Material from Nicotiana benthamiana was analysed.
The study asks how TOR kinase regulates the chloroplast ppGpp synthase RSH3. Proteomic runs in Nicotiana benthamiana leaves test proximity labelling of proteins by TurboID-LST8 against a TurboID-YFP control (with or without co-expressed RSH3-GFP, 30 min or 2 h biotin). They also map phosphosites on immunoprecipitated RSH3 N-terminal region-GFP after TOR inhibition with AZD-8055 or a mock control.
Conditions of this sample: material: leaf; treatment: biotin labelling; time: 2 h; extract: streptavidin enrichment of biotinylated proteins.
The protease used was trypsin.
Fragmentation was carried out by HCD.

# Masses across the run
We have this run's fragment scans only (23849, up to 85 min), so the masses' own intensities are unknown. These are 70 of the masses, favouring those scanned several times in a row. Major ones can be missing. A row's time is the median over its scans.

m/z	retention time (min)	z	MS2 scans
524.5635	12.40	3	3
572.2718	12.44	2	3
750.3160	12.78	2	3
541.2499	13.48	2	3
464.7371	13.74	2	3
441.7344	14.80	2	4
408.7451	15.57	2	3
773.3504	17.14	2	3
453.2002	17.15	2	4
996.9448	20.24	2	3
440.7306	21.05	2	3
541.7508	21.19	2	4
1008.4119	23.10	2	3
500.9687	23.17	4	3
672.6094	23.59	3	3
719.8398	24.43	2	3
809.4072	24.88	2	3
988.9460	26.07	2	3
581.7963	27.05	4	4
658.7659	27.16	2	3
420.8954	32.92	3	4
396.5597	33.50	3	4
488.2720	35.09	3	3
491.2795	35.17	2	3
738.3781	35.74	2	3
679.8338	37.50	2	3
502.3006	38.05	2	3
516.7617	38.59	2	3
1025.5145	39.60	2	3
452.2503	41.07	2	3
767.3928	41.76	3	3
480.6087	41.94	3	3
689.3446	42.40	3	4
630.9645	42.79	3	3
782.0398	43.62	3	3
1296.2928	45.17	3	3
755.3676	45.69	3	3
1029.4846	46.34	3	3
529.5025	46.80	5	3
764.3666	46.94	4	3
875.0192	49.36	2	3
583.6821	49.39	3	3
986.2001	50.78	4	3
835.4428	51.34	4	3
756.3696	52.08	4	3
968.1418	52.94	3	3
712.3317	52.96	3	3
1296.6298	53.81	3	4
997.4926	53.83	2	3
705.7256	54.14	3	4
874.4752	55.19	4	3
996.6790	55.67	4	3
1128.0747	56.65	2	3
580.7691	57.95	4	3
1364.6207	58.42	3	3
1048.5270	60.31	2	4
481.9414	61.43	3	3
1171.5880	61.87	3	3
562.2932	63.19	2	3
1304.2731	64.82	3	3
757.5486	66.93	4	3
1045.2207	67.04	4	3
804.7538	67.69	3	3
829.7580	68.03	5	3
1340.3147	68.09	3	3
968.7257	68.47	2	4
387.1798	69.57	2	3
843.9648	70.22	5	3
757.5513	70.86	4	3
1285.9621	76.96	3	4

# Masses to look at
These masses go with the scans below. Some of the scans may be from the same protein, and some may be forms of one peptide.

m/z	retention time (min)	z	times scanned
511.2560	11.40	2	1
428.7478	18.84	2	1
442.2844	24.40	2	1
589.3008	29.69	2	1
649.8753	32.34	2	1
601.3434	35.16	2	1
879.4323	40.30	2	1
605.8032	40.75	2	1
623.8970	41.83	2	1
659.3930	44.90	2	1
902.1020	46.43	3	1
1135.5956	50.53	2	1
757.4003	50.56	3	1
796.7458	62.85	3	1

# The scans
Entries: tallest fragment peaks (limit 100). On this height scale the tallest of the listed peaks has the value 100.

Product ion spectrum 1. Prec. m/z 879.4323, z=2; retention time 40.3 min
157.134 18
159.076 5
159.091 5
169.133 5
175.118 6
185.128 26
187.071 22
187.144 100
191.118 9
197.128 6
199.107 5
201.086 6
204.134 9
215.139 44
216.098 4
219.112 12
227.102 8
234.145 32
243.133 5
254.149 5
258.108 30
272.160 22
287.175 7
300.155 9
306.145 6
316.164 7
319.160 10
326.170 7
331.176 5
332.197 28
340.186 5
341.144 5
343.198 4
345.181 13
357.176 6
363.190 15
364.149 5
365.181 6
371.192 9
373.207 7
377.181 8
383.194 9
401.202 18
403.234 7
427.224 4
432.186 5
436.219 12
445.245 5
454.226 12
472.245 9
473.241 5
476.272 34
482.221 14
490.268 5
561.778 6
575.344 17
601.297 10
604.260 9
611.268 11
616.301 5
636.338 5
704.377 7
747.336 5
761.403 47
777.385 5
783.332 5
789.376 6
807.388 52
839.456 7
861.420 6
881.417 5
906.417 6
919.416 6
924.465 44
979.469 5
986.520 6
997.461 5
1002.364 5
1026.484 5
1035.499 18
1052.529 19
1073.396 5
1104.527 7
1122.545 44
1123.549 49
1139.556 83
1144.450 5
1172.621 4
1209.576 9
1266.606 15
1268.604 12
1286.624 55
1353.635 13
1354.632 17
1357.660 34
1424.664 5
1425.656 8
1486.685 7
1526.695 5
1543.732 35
Candidate: TLGEAFSQYGEVLESK
Est. probability: 99%
Peak annotations: {"234.145": "y2", "363.190": "y3", "476.272": "y4", "575.344": "y5", "704.377": "y6", "761.403": "y7", "924.465": "y8", "1052.529": "y9", "1139.556": "y10", "1286.624": "y11", "1357.660": "y12", "1486.685": "y13", "1543.732": "y14", "215.139": "b2", "272.160": "b3", "401.202": "b4", "472.245": "b5", "997.461": "b9", "345.181": "y3-H2O", "1035.499": "y9-NH3", "1268.604": "y11-H2O", "1526.695": "y14-NH3", "197.128": "b2-H2O", "254.149": "b3-H2O", "383.194": "b4-H2O", "454.226": "b5-H2O", "601.297": "b6-H2O", "187.144": "a2", "373.207": "a4", "159.076": "int. GE-CO", "187.071": "int. GE", "191.118": "int. AF-CO", "201.086": "int. EA", "216.098": "int. SQ", "219.112": "int. AF", "243.133": "int. LE", "258.108": "int. GEA", "300.155": "int. LGE", "306.145": "int. AFS", "371.192": "int. LGEA"}

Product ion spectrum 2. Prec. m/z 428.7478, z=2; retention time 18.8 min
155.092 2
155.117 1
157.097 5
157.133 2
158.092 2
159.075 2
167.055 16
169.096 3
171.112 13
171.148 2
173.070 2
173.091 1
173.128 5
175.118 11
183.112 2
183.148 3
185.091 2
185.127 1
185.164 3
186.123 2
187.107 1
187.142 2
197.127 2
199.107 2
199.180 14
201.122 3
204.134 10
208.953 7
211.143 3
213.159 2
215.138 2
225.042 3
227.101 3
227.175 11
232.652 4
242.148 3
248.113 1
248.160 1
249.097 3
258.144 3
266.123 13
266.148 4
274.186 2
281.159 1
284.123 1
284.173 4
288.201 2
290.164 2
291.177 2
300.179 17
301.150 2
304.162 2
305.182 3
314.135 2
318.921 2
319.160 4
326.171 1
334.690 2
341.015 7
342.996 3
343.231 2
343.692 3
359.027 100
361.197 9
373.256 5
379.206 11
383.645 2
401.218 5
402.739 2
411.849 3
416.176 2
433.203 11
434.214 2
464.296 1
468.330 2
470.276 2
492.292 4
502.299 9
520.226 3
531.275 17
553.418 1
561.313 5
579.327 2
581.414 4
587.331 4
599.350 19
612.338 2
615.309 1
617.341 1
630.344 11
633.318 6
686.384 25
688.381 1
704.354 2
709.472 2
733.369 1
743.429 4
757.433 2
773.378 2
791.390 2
Candidate: GISPEVVR
Est. probability: 99%
Peak annotations: {"175.118": "y1", "274.186": "y2", "373.256": "y3", "502.299": "y4", "599.350": "y5", "300.179": "y5^2+", "686.384": "y6", "343.692": "y6^2+", "171.112": "b2", "258.144": "b3", "158.092": "y1-NH3", "291.177": "y5-H2O^2+", "334.690": "y6-H2O^2+", "314.135": "int. SPE", "326.171": "int. PEV"}

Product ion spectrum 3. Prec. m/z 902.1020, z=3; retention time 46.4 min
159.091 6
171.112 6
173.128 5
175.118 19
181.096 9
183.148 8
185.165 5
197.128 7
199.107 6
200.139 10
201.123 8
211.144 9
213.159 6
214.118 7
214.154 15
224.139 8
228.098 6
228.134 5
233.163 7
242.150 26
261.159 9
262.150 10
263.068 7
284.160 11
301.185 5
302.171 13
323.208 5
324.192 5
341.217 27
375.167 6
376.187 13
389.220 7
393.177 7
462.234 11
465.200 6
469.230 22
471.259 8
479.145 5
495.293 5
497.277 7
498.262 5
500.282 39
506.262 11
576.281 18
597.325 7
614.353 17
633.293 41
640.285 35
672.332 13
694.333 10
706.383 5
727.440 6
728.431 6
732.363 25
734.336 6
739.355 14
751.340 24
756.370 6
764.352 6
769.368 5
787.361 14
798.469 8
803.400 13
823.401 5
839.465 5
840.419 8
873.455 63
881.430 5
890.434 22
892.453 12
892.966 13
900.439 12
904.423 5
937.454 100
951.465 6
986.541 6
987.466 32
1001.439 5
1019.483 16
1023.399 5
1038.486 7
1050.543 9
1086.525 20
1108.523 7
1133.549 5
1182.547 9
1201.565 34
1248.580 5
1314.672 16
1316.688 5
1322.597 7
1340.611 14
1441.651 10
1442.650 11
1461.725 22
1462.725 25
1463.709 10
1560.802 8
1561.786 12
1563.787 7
Candidate: TSLVNVIATGGYSEDM[Oxidation]IPTVGFNM[Oxidation]R
Est. probability: 90%
Peak annotations: {"175.118": "y1", "640.285": "y5", "739.355": "y6", "937.454": "y8", "469.230": "y8^2+", "1050.543": "y9", "1441.651": "y12", "302.171": "b3", "614.353": "b6", "727.440": "b7", "798.469": "b8", "873.455": "y8-CH4SO", "986.541": "y9-CH4SO", "1086.525": "y20-H2O^2+", "284.160": "b3-H2O", "497.277": "b5-H2O", "498.262": "b5-NH3", "597.325": "b6-NH3", "479.145": "int. SEDM[Oxidation]", "1442.650": "y12 M+1"}

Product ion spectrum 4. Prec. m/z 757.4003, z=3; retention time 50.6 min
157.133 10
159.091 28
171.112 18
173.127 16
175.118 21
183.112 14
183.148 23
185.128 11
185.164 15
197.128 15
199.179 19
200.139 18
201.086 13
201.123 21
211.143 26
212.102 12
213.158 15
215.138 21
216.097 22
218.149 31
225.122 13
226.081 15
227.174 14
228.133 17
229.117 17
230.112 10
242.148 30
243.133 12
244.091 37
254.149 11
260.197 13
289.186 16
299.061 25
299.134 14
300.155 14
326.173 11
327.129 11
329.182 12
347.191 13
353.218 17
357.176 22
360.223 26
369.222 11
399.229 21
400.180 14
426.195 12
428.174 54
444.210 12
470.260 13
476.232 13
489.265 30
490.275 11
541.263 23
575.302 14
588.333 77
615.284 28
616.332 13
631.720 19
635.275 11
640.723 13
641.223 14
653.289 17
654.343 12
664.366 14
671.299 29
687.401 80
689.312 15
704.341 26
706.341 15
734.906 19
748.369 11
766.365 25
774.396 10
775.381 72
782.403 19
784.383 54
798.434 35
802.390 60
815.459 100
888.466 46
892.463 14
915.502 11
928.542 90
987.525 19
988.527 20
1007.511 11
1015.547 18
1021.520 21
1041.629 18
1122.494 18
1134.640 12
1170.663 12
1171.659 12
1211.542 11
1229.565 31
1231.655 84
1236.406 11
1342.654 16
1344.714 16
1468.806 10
Candidate: IGADSTGSIPSNELLQVVEAAAK
Est. probability: 99%
Peak annotations: {"218.149": "y2", "289.186": "y3", "360.223": "y4", "489.265": "y5", "588.333": "y6", "687.401": "y7", "815.459": "y8", "928.542": "y9", "1041.629": "y10", "1170.663": "y11", "1468.806": "y14", "734.906": "y14^2+", "171.112": "b2", "242.148": "b3", "357.176": "b4", "444.210": "b5", "689.312": "b8", "802.390": "b9", "1229.565": "b13", "1342.654": "b14", "200.139": "y2-H2O", "201.123": "y2-NH3", "798.434": "y8-NH3", "399.229": "y8-H2O^2+", "426.195": "b5-H2O", "671.299": "b8-H2O", "784.383": "b9-H2O", "1211.542": "b13-H2O", "329.182": "a4", "774.396": "a9", "244.091": "int. GAD", "299.134": "int. PSN", "300.155": "int. VEA", "428.174": "int. PSNE", "470.260": "int. NELL", "541.263": "int. PSNEL", "654.343": "int. PSNELL", "1171.659": "y11 M+1"}

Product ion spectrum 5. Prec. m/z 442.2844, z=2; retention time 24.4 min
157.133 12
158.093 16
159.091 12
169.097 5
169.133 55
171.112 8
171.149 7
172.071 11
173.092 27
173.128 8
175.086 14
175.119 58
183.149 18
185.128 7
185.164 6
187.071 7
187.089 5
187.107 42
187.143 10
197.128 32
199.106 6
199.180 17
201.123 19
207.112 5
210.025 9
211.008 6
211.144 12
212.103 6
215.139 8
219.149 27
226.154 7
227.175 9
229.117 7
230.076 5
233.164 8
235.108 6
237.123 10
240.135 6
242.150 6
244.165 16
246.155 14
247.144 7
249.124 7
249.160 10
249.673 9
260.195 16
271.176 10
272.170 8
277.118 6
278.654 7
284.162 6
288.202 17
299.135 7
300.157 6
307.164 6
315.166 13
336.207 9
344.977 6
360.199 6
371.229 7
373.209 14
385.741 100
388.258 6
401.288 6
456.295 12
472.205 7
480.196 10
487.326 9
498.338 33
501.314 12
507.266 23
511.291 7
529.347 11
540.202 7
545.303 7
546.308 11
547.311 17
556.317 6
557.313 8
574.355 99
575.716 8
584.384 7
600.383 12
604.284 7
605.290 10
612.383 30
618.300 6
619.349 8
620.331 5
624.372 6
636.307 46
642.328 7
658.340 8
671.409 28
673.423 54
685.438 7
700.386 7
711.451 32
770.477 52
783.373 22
Candidate: IPVSVQLK
Est. probability: 99%
Peak annotations: {"260.195": "y2", "388.258": "y3", "487.326": "y4", "244.165": "y4^2+", "574.355": "y5", "673.423": "y6", "770.477": "y7", "385.741": "y7^2+", "211.144": "b2", "624.372": "b6", "371.229": "y3-NH3", "183.149": "a2", "284.162": "int. PVS", "315.166": "int. SVQ"}

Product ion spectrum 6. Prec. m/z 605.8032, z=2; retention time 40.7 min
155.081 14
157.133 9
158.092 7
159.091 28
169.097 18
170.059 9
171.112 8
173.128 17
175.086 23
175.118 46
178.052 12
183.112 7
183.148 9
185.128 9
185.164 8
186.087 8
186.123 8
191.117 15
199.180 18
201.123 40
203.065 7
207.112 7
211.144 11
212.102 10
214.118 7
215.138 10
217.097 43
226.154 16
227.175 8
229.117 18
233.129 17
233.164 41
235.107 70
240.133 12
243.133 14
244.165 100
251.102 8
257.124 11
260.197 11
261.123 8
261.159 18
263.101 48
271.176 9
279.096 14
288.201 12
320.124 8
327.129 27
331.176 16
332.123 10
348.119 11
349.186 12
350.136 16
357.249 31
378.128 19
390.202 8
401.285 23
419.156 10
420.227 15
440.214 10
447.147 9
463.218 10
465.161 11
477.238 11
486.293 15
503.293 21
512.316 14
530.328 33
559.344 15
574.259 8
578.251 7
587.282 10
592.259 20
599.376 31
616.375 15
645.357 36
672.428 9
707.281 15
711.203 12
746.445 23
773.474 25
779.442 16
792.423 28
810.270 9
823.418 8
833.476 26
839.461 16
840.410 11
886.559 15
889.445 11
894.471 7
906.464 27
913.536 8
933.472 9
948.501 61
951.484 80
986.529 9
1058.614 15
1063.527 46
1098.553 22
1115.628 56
Candidate: FDDSFLELPK
Est. probability: 99%
Peak annotations: {"244.165": "y2", "357.249": "y3", "486.293": "y4", "599.376": "y5", "746.445": "y6", "833.476": "y7", "948.501": "y8", "1063.527": "y9", "263.101": "b2", "378.128": "b3", "465.161": "b4", "226.154": "y2-H2O", "447.147": "b4-H2O", "235.107": "a2", "350.136": "a3", "390.202": "int. FLE", "463.218": "int. DSFL"}

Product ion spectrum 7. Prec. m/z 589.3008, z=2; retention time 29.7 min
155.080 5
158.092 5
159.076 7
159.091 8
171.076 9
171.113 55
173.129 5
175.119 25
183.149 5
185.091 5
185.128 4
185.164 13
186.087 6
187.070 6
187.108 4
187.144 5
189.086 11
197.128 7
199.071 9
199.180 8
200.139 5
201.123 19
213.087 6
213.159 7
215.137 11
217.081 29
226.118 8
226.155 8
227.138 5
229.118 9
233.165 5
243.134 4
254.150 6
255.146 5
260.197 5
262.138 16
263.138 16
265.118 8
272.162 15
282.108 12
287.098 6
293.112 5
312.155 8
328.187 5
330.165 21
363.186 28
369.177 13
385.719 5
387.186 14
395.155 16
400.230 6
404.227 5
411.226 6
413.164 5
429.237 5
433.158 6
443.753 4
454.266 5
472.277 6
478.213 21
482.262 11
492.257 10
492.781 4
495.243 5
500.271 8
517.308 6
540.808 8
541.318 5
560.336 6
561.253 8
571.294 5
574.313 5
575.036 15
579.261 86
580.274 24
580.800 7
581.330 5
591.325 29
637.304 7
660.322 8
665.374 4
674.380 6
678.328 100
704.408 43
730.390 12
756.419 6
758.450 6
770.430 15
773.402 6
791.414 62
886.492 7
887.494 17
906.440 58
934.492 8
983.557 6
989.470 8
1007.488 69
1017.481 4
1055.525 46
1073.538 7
Candidate: GLTDLVTDTDK
Est. probability: 99%
Peak annotations: {"262.138": "y2", "363.186": "y3", "478.213": "y4", "579.261": "y5", "678.328": "y6", "791.414": "y7", "906.440": "y8", "1007.488": "y9", "171.113": "b2", "272.162": "b3", "387.186": "b4", "500.271": "b5", "561.253": "y5-H2O", "660.322": "y6-H2O", "773.402": "y7-H2O", "989.470": "y9-H2O", "495.243": "y9-H2O^2+", "254.150": "b3-H2O", "369.177": "b4-H2O", "482.262": "b5-H2O", "581.330": "b6-H2O", "472.277": "a5", "173.129": "int. VT-CO", "185.164": "int. LV-CO", "187.144": "int. LT-CO", "189.086": "int. TD-CO", "197.128": "int. LT-H2O", "199.071": "int. TD-H2O", "201.123": "int. VT", "213.159": "int. LV", "215.137": "int. LT", "217.081": "int. TD", "229.118": "int. DL", "312.155": "int. LTD-H2O", "328.187": "int. DLV", "330.165": "int. LTD", "429.237": "int. TDLV", "433.158": "int. TDTD"}

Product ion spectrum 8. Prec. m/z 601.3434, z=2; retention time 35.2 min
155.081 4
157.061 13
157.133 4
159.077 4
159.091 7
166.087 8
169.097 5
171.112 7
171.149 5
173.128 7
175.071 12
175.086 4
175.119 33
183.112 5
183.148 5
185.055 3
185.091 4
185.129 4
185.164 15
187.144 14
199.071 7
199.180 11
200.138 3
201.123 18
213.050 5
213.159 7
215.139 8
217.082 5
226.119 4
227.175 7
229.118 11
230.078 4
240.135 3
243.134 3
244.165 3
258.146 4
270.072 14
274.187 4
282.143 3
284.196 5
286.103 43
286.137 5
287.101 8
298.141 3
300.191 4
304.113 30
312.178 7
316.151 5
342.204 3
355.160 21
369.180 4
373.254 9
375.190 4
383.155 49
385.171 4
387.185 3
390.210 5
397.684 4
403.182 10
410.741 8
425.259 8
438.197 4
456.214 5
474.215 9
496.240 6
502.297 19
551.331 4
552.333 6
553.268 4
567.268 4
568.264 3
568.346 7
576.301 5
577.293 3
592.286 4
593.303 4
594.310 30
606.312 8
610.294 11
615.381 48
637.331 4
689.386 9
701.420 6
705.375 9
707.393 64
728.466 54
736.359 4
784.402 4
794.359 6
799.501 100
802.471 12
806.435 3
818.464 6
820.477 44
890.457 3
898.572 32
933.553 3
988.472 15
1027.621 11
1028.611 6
Candidate: SSEVAILEVVR
Est. probability: 99%
Peak annotations: {"175.119": "y1", "274.187": "y2", "373.254": "y3", "502.297": "y4", "615.381": "y5", "728.466": "y6", "799.501": "y7", "898.572": "y8", "1027.621": "y9", "175.071": "b2", "304.113": "b3", "403.182": "b4", "474.215": "b5", "157.061": "b2-H2O", "286.103": "b3-H2O", "385.171": "b4-H2O", "456.214": "b5-H2O", "375.190": "a4", "284.196": "int. VAI", "298.141": "int. SEV-H2O", "316.151": "int. SEV", "342.204": "int. LEV", "387.185": "int. SEVA"}

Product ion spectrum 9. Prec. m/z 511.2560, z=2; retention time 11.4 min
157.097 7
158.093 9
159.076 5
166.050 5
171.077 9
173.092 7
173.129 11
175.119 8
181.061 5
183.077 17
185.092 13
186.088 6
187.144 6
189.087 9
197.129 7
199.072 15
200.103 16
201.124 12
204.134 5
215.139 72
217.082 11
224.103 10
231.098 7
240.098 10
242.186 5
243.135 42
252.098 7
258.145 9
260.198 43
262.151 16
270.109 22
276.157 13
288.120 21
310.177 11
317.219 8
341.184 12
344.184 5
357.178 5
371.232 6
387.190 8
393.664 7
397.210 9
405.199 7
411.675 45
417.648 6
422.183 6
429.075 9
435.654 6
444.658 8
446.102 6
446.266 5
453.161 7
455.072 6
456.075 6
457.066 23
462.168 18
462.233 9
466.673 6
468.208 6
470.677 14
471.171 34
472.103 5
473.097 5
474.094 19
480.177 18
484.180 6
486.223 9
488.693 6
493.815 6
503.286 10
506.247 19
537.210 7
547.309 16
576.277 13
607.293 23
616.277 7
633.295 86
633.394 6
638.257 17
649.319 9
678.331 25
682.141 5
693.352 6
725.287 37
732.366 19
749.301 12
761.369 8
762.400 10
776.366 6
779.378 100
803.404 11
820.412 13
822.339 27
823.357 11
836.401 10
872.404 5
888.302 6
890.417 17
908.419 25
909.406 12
Candidate: LETATTEEK
Est. probability: 99%
Peak annotations: {"276.157": "y2", "405.199": "y3", "506.247": "y4", "607.293": "y5", "678.331": "y6", "779.378": "y7", "908.419": "y8", "243.135": "b2", "344.184": "b3", "258.145": "y2-H2O", "387.190": "y3-H2O", "761.369": "y7-H2O", "890.417": "y8-H2O", "397.210": "b4-H2O", "215.139": "a2"}

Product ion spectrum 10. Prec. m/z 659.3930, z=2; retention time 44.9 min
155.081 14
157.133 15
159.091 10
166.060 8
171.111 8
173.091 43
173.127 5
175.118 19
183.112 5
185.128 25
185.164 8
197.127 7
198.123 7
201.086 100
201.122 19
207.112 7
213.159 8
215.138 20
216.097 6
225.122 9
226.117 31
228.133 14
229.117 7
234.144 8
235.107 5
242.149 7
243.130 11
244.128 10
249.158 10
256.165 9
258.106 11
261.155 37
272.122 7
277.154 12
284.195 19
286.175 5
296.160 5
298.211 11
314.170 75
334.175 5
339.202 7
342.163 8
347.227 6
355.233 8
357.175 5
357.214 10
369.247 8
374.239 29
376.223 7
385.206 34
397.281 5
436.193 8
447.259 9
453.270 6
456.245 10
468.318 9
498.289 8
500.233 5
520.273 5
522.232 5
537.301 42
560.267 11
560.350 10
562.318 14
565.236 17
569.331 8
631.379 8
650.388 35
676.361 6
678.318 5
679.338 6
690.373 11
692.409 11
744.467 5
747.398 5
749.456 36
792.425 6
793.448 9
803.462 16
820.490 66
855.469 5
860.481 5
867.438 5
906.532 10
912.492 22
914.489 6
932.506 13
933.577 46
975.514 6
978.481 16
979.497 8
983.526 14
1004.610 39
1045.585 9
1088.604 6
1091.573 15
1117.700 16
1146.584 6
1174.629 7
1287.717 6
Candidate: AELALAVLYLNK
Est. probability: 99%
Peak annotations: {"261.155": "y2", "374.239": "y3", "537.301": "y4", "650.388": "y5", "749.456": "y6", "820.490": "y7", "933.577": "y8", "1004.610": "y9", "1117.700": "y10", "201.086": "b2", "314.170": "b3", "385.206": "b4", "498.289": "b5", "569.331": "b6", "244.128": "y2-NH3", "357.214": "y3-NH3", "520.273": "y4-NH3", "803.462": "y7-NH3", "296.160": "b3-H2O", "173.091": "a2", "286.175": "a3", "157.133": "int. LA-CO", "171.111": "int. AV", "185.128": "int. LA", "185.164": "int. VL-CO", "213.159": "int. VL", "228.133": "int. LN", "249.158": "int. LY-CO", "256.165": "int. ALA", "277.154": "int. LY", "284.195": "int. LAV", "298.211": "int. LAL", "355.233": "int. ALAV", "369.247": "int. LALA", "376.223": "int. VLY", "397.281": "int. LAVL", "447.259": "int. AVLY"}

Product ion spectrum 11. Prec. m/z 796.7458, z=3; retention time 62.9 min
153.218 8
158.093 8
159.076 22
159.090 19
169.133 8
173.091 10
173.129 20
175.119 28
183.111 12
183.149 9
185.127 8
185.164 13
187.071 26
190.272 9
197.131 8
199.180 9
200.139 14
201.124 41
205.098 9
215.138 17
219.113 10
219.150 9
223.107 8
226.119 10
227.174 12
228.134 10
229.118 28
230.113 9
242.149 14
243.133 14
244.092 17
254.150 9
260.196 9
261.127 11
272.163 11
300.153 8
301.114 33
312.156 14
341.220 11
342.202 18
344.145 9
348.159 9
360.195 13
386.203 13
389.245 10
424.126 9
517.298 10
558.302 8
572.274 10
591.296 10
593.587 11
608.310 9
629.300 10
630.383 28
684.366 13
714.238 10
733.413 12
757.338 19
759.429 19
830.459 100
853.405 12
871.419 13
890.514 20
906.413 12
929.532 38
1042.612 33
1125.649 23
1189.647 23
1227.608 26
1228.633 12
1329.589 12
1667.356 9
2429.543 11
Candidate: GENIDDLLETVM[Oxidation]LVAELQELK
Est. probability: 99%
Peak annotations: {"260.196": "y2", "389.245": "y3", "517.298": "y4", "630.383": "y5", "759.429": "y6", "830.459": "y7", "929.532": "y8", "1042.612": "y9", "1189.647": "y10", "187.071": "b2", "301.114": "b3", "757.338": "b7", "1125.649": "y10-CH4SO", "853.405": "b8-NH3", "1329.589": "b12-NH3", "159.076": "a2", "300.153": "int. VAE", "342.202": "int. DLL", "344.145": "int. IDD", "348.159": "int. TVM[Oxidation]", "360.195": "int. VM[Oxidation]L"}

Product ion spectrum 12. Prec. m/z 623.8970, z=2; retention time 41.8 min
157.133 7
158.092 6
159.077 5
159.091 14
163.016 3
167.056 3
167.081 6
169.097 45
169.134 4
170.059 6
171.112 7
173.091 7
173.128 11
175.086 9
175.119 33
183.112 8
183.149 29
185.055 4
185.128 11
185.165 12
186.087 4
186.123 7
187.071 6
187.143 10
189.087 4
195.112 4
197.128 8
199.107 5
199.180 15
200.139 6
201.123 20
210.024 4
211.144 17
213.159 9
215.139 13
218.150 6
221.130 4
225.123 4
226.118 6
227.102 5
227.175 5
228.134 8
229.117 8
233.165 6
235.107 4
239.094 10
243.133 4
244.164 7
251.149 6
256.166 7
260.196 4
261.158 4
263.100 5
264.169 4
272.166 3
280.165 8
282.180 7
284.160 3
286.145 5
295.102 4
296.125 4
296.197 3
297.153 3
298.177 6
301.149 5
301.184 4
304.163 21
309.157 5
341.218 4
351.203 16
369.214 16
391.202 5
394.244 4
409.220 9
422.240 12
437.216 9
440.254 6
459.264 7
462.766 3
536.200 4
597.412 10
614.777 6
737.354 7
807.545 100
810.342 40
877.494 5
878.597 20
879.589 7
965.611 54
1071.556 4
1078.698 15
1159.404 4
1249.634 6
Candidate: APISAPLPLLVR
Est. probability: 99%
Peak annotations: {"175.119": "y1", "597.412": "y5", "807.545": "y7", "878.597": "y8", "965.611": "y9", "1078.698": "y10", "169.097": "b2", "282.180": "b3", "369.214": "b4", "440.254": "b5", "158.092": "y1-NH3", "264.169": "b3-H2O", "351.203": "b4-H2O", "422.240": "b5-H2O", "341.218": "a4", "280.165": "int. PIS-H2O", "298.177": "int. PIS"}

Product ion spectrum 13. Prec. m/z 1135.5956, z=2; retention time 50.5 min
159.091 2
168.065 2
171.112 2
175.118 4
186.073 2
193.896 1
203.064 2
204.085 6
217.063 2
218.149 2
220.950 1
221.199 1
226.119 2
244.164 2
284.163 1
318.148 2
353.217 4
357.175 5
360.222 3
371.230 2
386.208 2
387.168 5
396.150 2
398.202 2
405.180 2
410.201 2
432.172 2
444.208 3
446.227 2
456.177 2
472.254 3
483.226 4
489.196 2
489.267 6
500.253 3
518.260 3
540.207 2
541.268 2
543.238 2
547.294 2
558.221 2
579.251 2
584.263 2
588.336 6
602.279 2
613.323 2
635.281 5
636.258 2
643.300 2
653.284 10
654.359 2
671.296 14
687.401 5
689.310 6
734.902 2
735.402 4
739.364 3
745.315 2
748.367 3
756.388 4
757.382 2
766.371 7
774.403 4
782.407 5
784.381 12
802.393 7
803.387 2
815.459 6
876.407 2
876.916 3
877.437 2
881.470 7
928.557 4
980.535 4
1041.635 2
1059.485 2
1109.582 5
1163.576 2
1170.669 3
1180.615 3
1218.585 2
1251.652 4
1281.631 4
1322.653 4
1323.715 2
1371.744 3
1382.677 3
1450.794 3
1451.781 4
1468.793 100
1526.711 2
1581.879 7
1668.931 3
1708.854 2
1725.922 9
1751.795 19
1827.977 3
The same neutral mass as scan 4, in a different charge state and at about the same time. Recurring here: that scan's y6, y7, y8, y9, y10, y11, y14 and y14^2+.
Candidate: IGADSTGSIPSNELLQVVEAAAK
Est. probability: 99%
Peak annotations: {"218.149": "y2", "360.222": "y4", "489.267": "y5", "588.336": "y6", "687.401": "y7", "815.459": "y8", "928.557": "y9", "1041.635": "y10", "1170.669": "y11", "1371.744": "y13", "1468.793": "y14", "734.902": "y14^2+", "1581.879": "y15", "1668.931": "y16", "1725.922": "y17", "171.112": "b2", "357.175": "b4", "444.208": "b5", "602.279": "b7", "689.310": "b8", "802.393": "b9", "1450.794": "y14-H2O", "1451.781": "y14-NH3", "584.263": "b7-H2O", "671.296": "b8-H2O", "784.381": "b9-H2O", "203.064": "int. DS"}

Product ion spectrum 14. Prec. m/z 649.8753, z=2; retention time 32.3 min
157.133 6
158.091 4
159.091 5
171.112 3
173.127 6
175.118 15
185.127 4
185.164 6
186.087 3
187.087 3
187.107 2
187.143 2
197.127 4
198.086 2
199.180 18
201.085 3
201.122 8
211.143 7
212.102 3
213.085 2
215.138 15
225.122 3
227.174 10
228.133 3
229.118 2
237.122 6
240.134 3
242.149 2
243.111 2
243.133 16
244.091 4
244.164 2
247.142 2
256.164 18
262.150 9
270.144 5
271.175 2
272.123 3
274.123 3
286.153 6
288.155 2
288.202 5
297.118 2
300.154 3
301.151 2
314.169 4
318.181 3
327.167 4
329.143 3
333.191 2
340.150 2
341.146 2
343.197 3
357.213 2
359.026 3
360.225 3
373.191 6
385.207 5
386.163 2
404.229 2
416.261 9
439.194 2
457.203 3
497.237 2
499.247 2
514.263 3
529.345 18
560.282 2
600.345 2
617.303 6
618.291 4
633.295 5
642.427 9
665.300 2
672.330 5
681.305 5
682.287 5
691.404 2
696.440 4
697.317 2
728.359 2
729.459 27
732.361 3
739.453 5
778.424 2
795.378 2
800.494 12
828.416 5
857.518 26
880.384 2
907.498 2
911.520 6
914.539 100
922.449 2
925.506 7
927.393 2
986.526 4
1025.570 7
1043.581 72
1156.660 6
Candidate: AALEGGASIIQLR
Est. probability: 99%
Peak annotations: {"175.118": "y1", "288.202": "y2", "416.261": "y3", "529.345": "y4", "642.427": "y5", "729.459": "y6", "800.494": "y7", "857.518": "y8", "914.539": "y9", "1043.581": "y10", "1156.660": "y11", "256.164": "b3", "385.207": "b4", "499.247": "b6", "158.091": "y1-NH3", "271.175": "y2-NH3", "1025.570": "y10-H2O", "357.213": "a4", "157.133": "int. AL-CO", "173.127": "int. SI-CO", "185.127": "int. AL", "186.087": "int. GGA", "199.180": "int. II-CO", "201.122": "int. SI", "215.138": "int. LE-CO", "225.122": "int. LE-H2O", "227.174": "int. II", "242.149": "int. IQ", "243.133": "int. LE", "244.091": "int. EGG", "300.154": "int. LEG", "314.169": "int. ALE"}

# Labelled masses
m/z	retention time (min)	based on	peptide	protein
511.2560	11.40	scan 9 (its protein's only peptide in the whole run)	LETATTEEK	Pumilio homolog 2-like isoform X1 (A0A1U7WM53) (rests on one peptide)
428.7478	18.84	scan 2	GISPEVVR	Glycine--tRNA ligase, chloroplastic/mitochondrial 2 isoform X1 (A0AC58TCG2)
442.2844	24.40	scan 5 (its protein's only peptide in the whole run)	IPVSVQLK	FACT complex subunit (A0A1U7XT35) (rests on one peptide)
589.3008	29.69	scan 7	GLTDLVTDTDK	Inositol-1-monophosphatase (A0A1U7WER2)
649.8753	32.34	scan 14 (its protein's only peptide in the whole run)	AALEGGASIIQLR	Thiamine biosynthetic bifunctional enzyme TH1, chloroplastic (A0A1S4CDG9) (rests on one peptide)
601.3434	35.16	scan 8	SSEVAILEVVR	Inositol-1-monophosphatase (A0A1U7WER2)
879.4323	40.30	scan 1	TLGEAFSQYGEVLESK	a variant or close relative of Glycine-rich RNA-binding protein-like (Q40426)
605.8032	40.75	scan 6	FDDSFLELPK	Glycine--tRNA ligase, chloroplastic/mitochondrial 2 isoform X1 (A0AC58TCG2)
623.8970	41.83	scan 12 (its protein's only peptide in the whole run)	APISAPLPLLVR	Uncharacterized protein LOC104243534 (A0A1U7Y1M9) (rests on one peptide)
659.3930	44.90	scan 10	AELALAVLYLNK	Peroxisomal membrane protein 11C (A0A1U7UQX1)
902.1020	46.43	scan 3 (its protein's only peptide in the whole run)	TSLVNVIATGGYSEDM[Oxidation]IPTVGFNM[Oxidation]R	ADP-ribosylation factor-like protein 8A (A0A1U7X2G7) (rests on one peptide)
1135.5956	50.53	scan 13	IGADSTGSIPSNELLQVVEAAAK	Inositol-1-monophosphatase (A0A1U7WER2)
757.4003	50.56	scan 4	IGADSTGSIPSNELLQVVEAAAK	Inositol-1-monophosphatase (A0A1U7WER2)
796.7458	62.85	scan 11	GENIDDLLETVM[Oxidation]LVAELQELK	Translation initiation factor IF-2, chloroplastic (A0A1U7XF93)

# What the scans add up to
- Scans 2 and 6: 2 peptides of Glycine--tRNA ligase, chloroplastic/mitochondrial 2 isoform X1 (LOC107830076, A0AC58TCG2, Nicotiana tabacum). These scans cover residues 642-651 and 918-925 of its 1066 residues.
- Scans 4, 7, 8 and 13: 3 peptides of Inositol-1-monophosphatase (LOC104223399, A0A1U7WER2, Nicotiana sylvestris). These scans cover residues 62-84 and 104-125 of its 359 residues.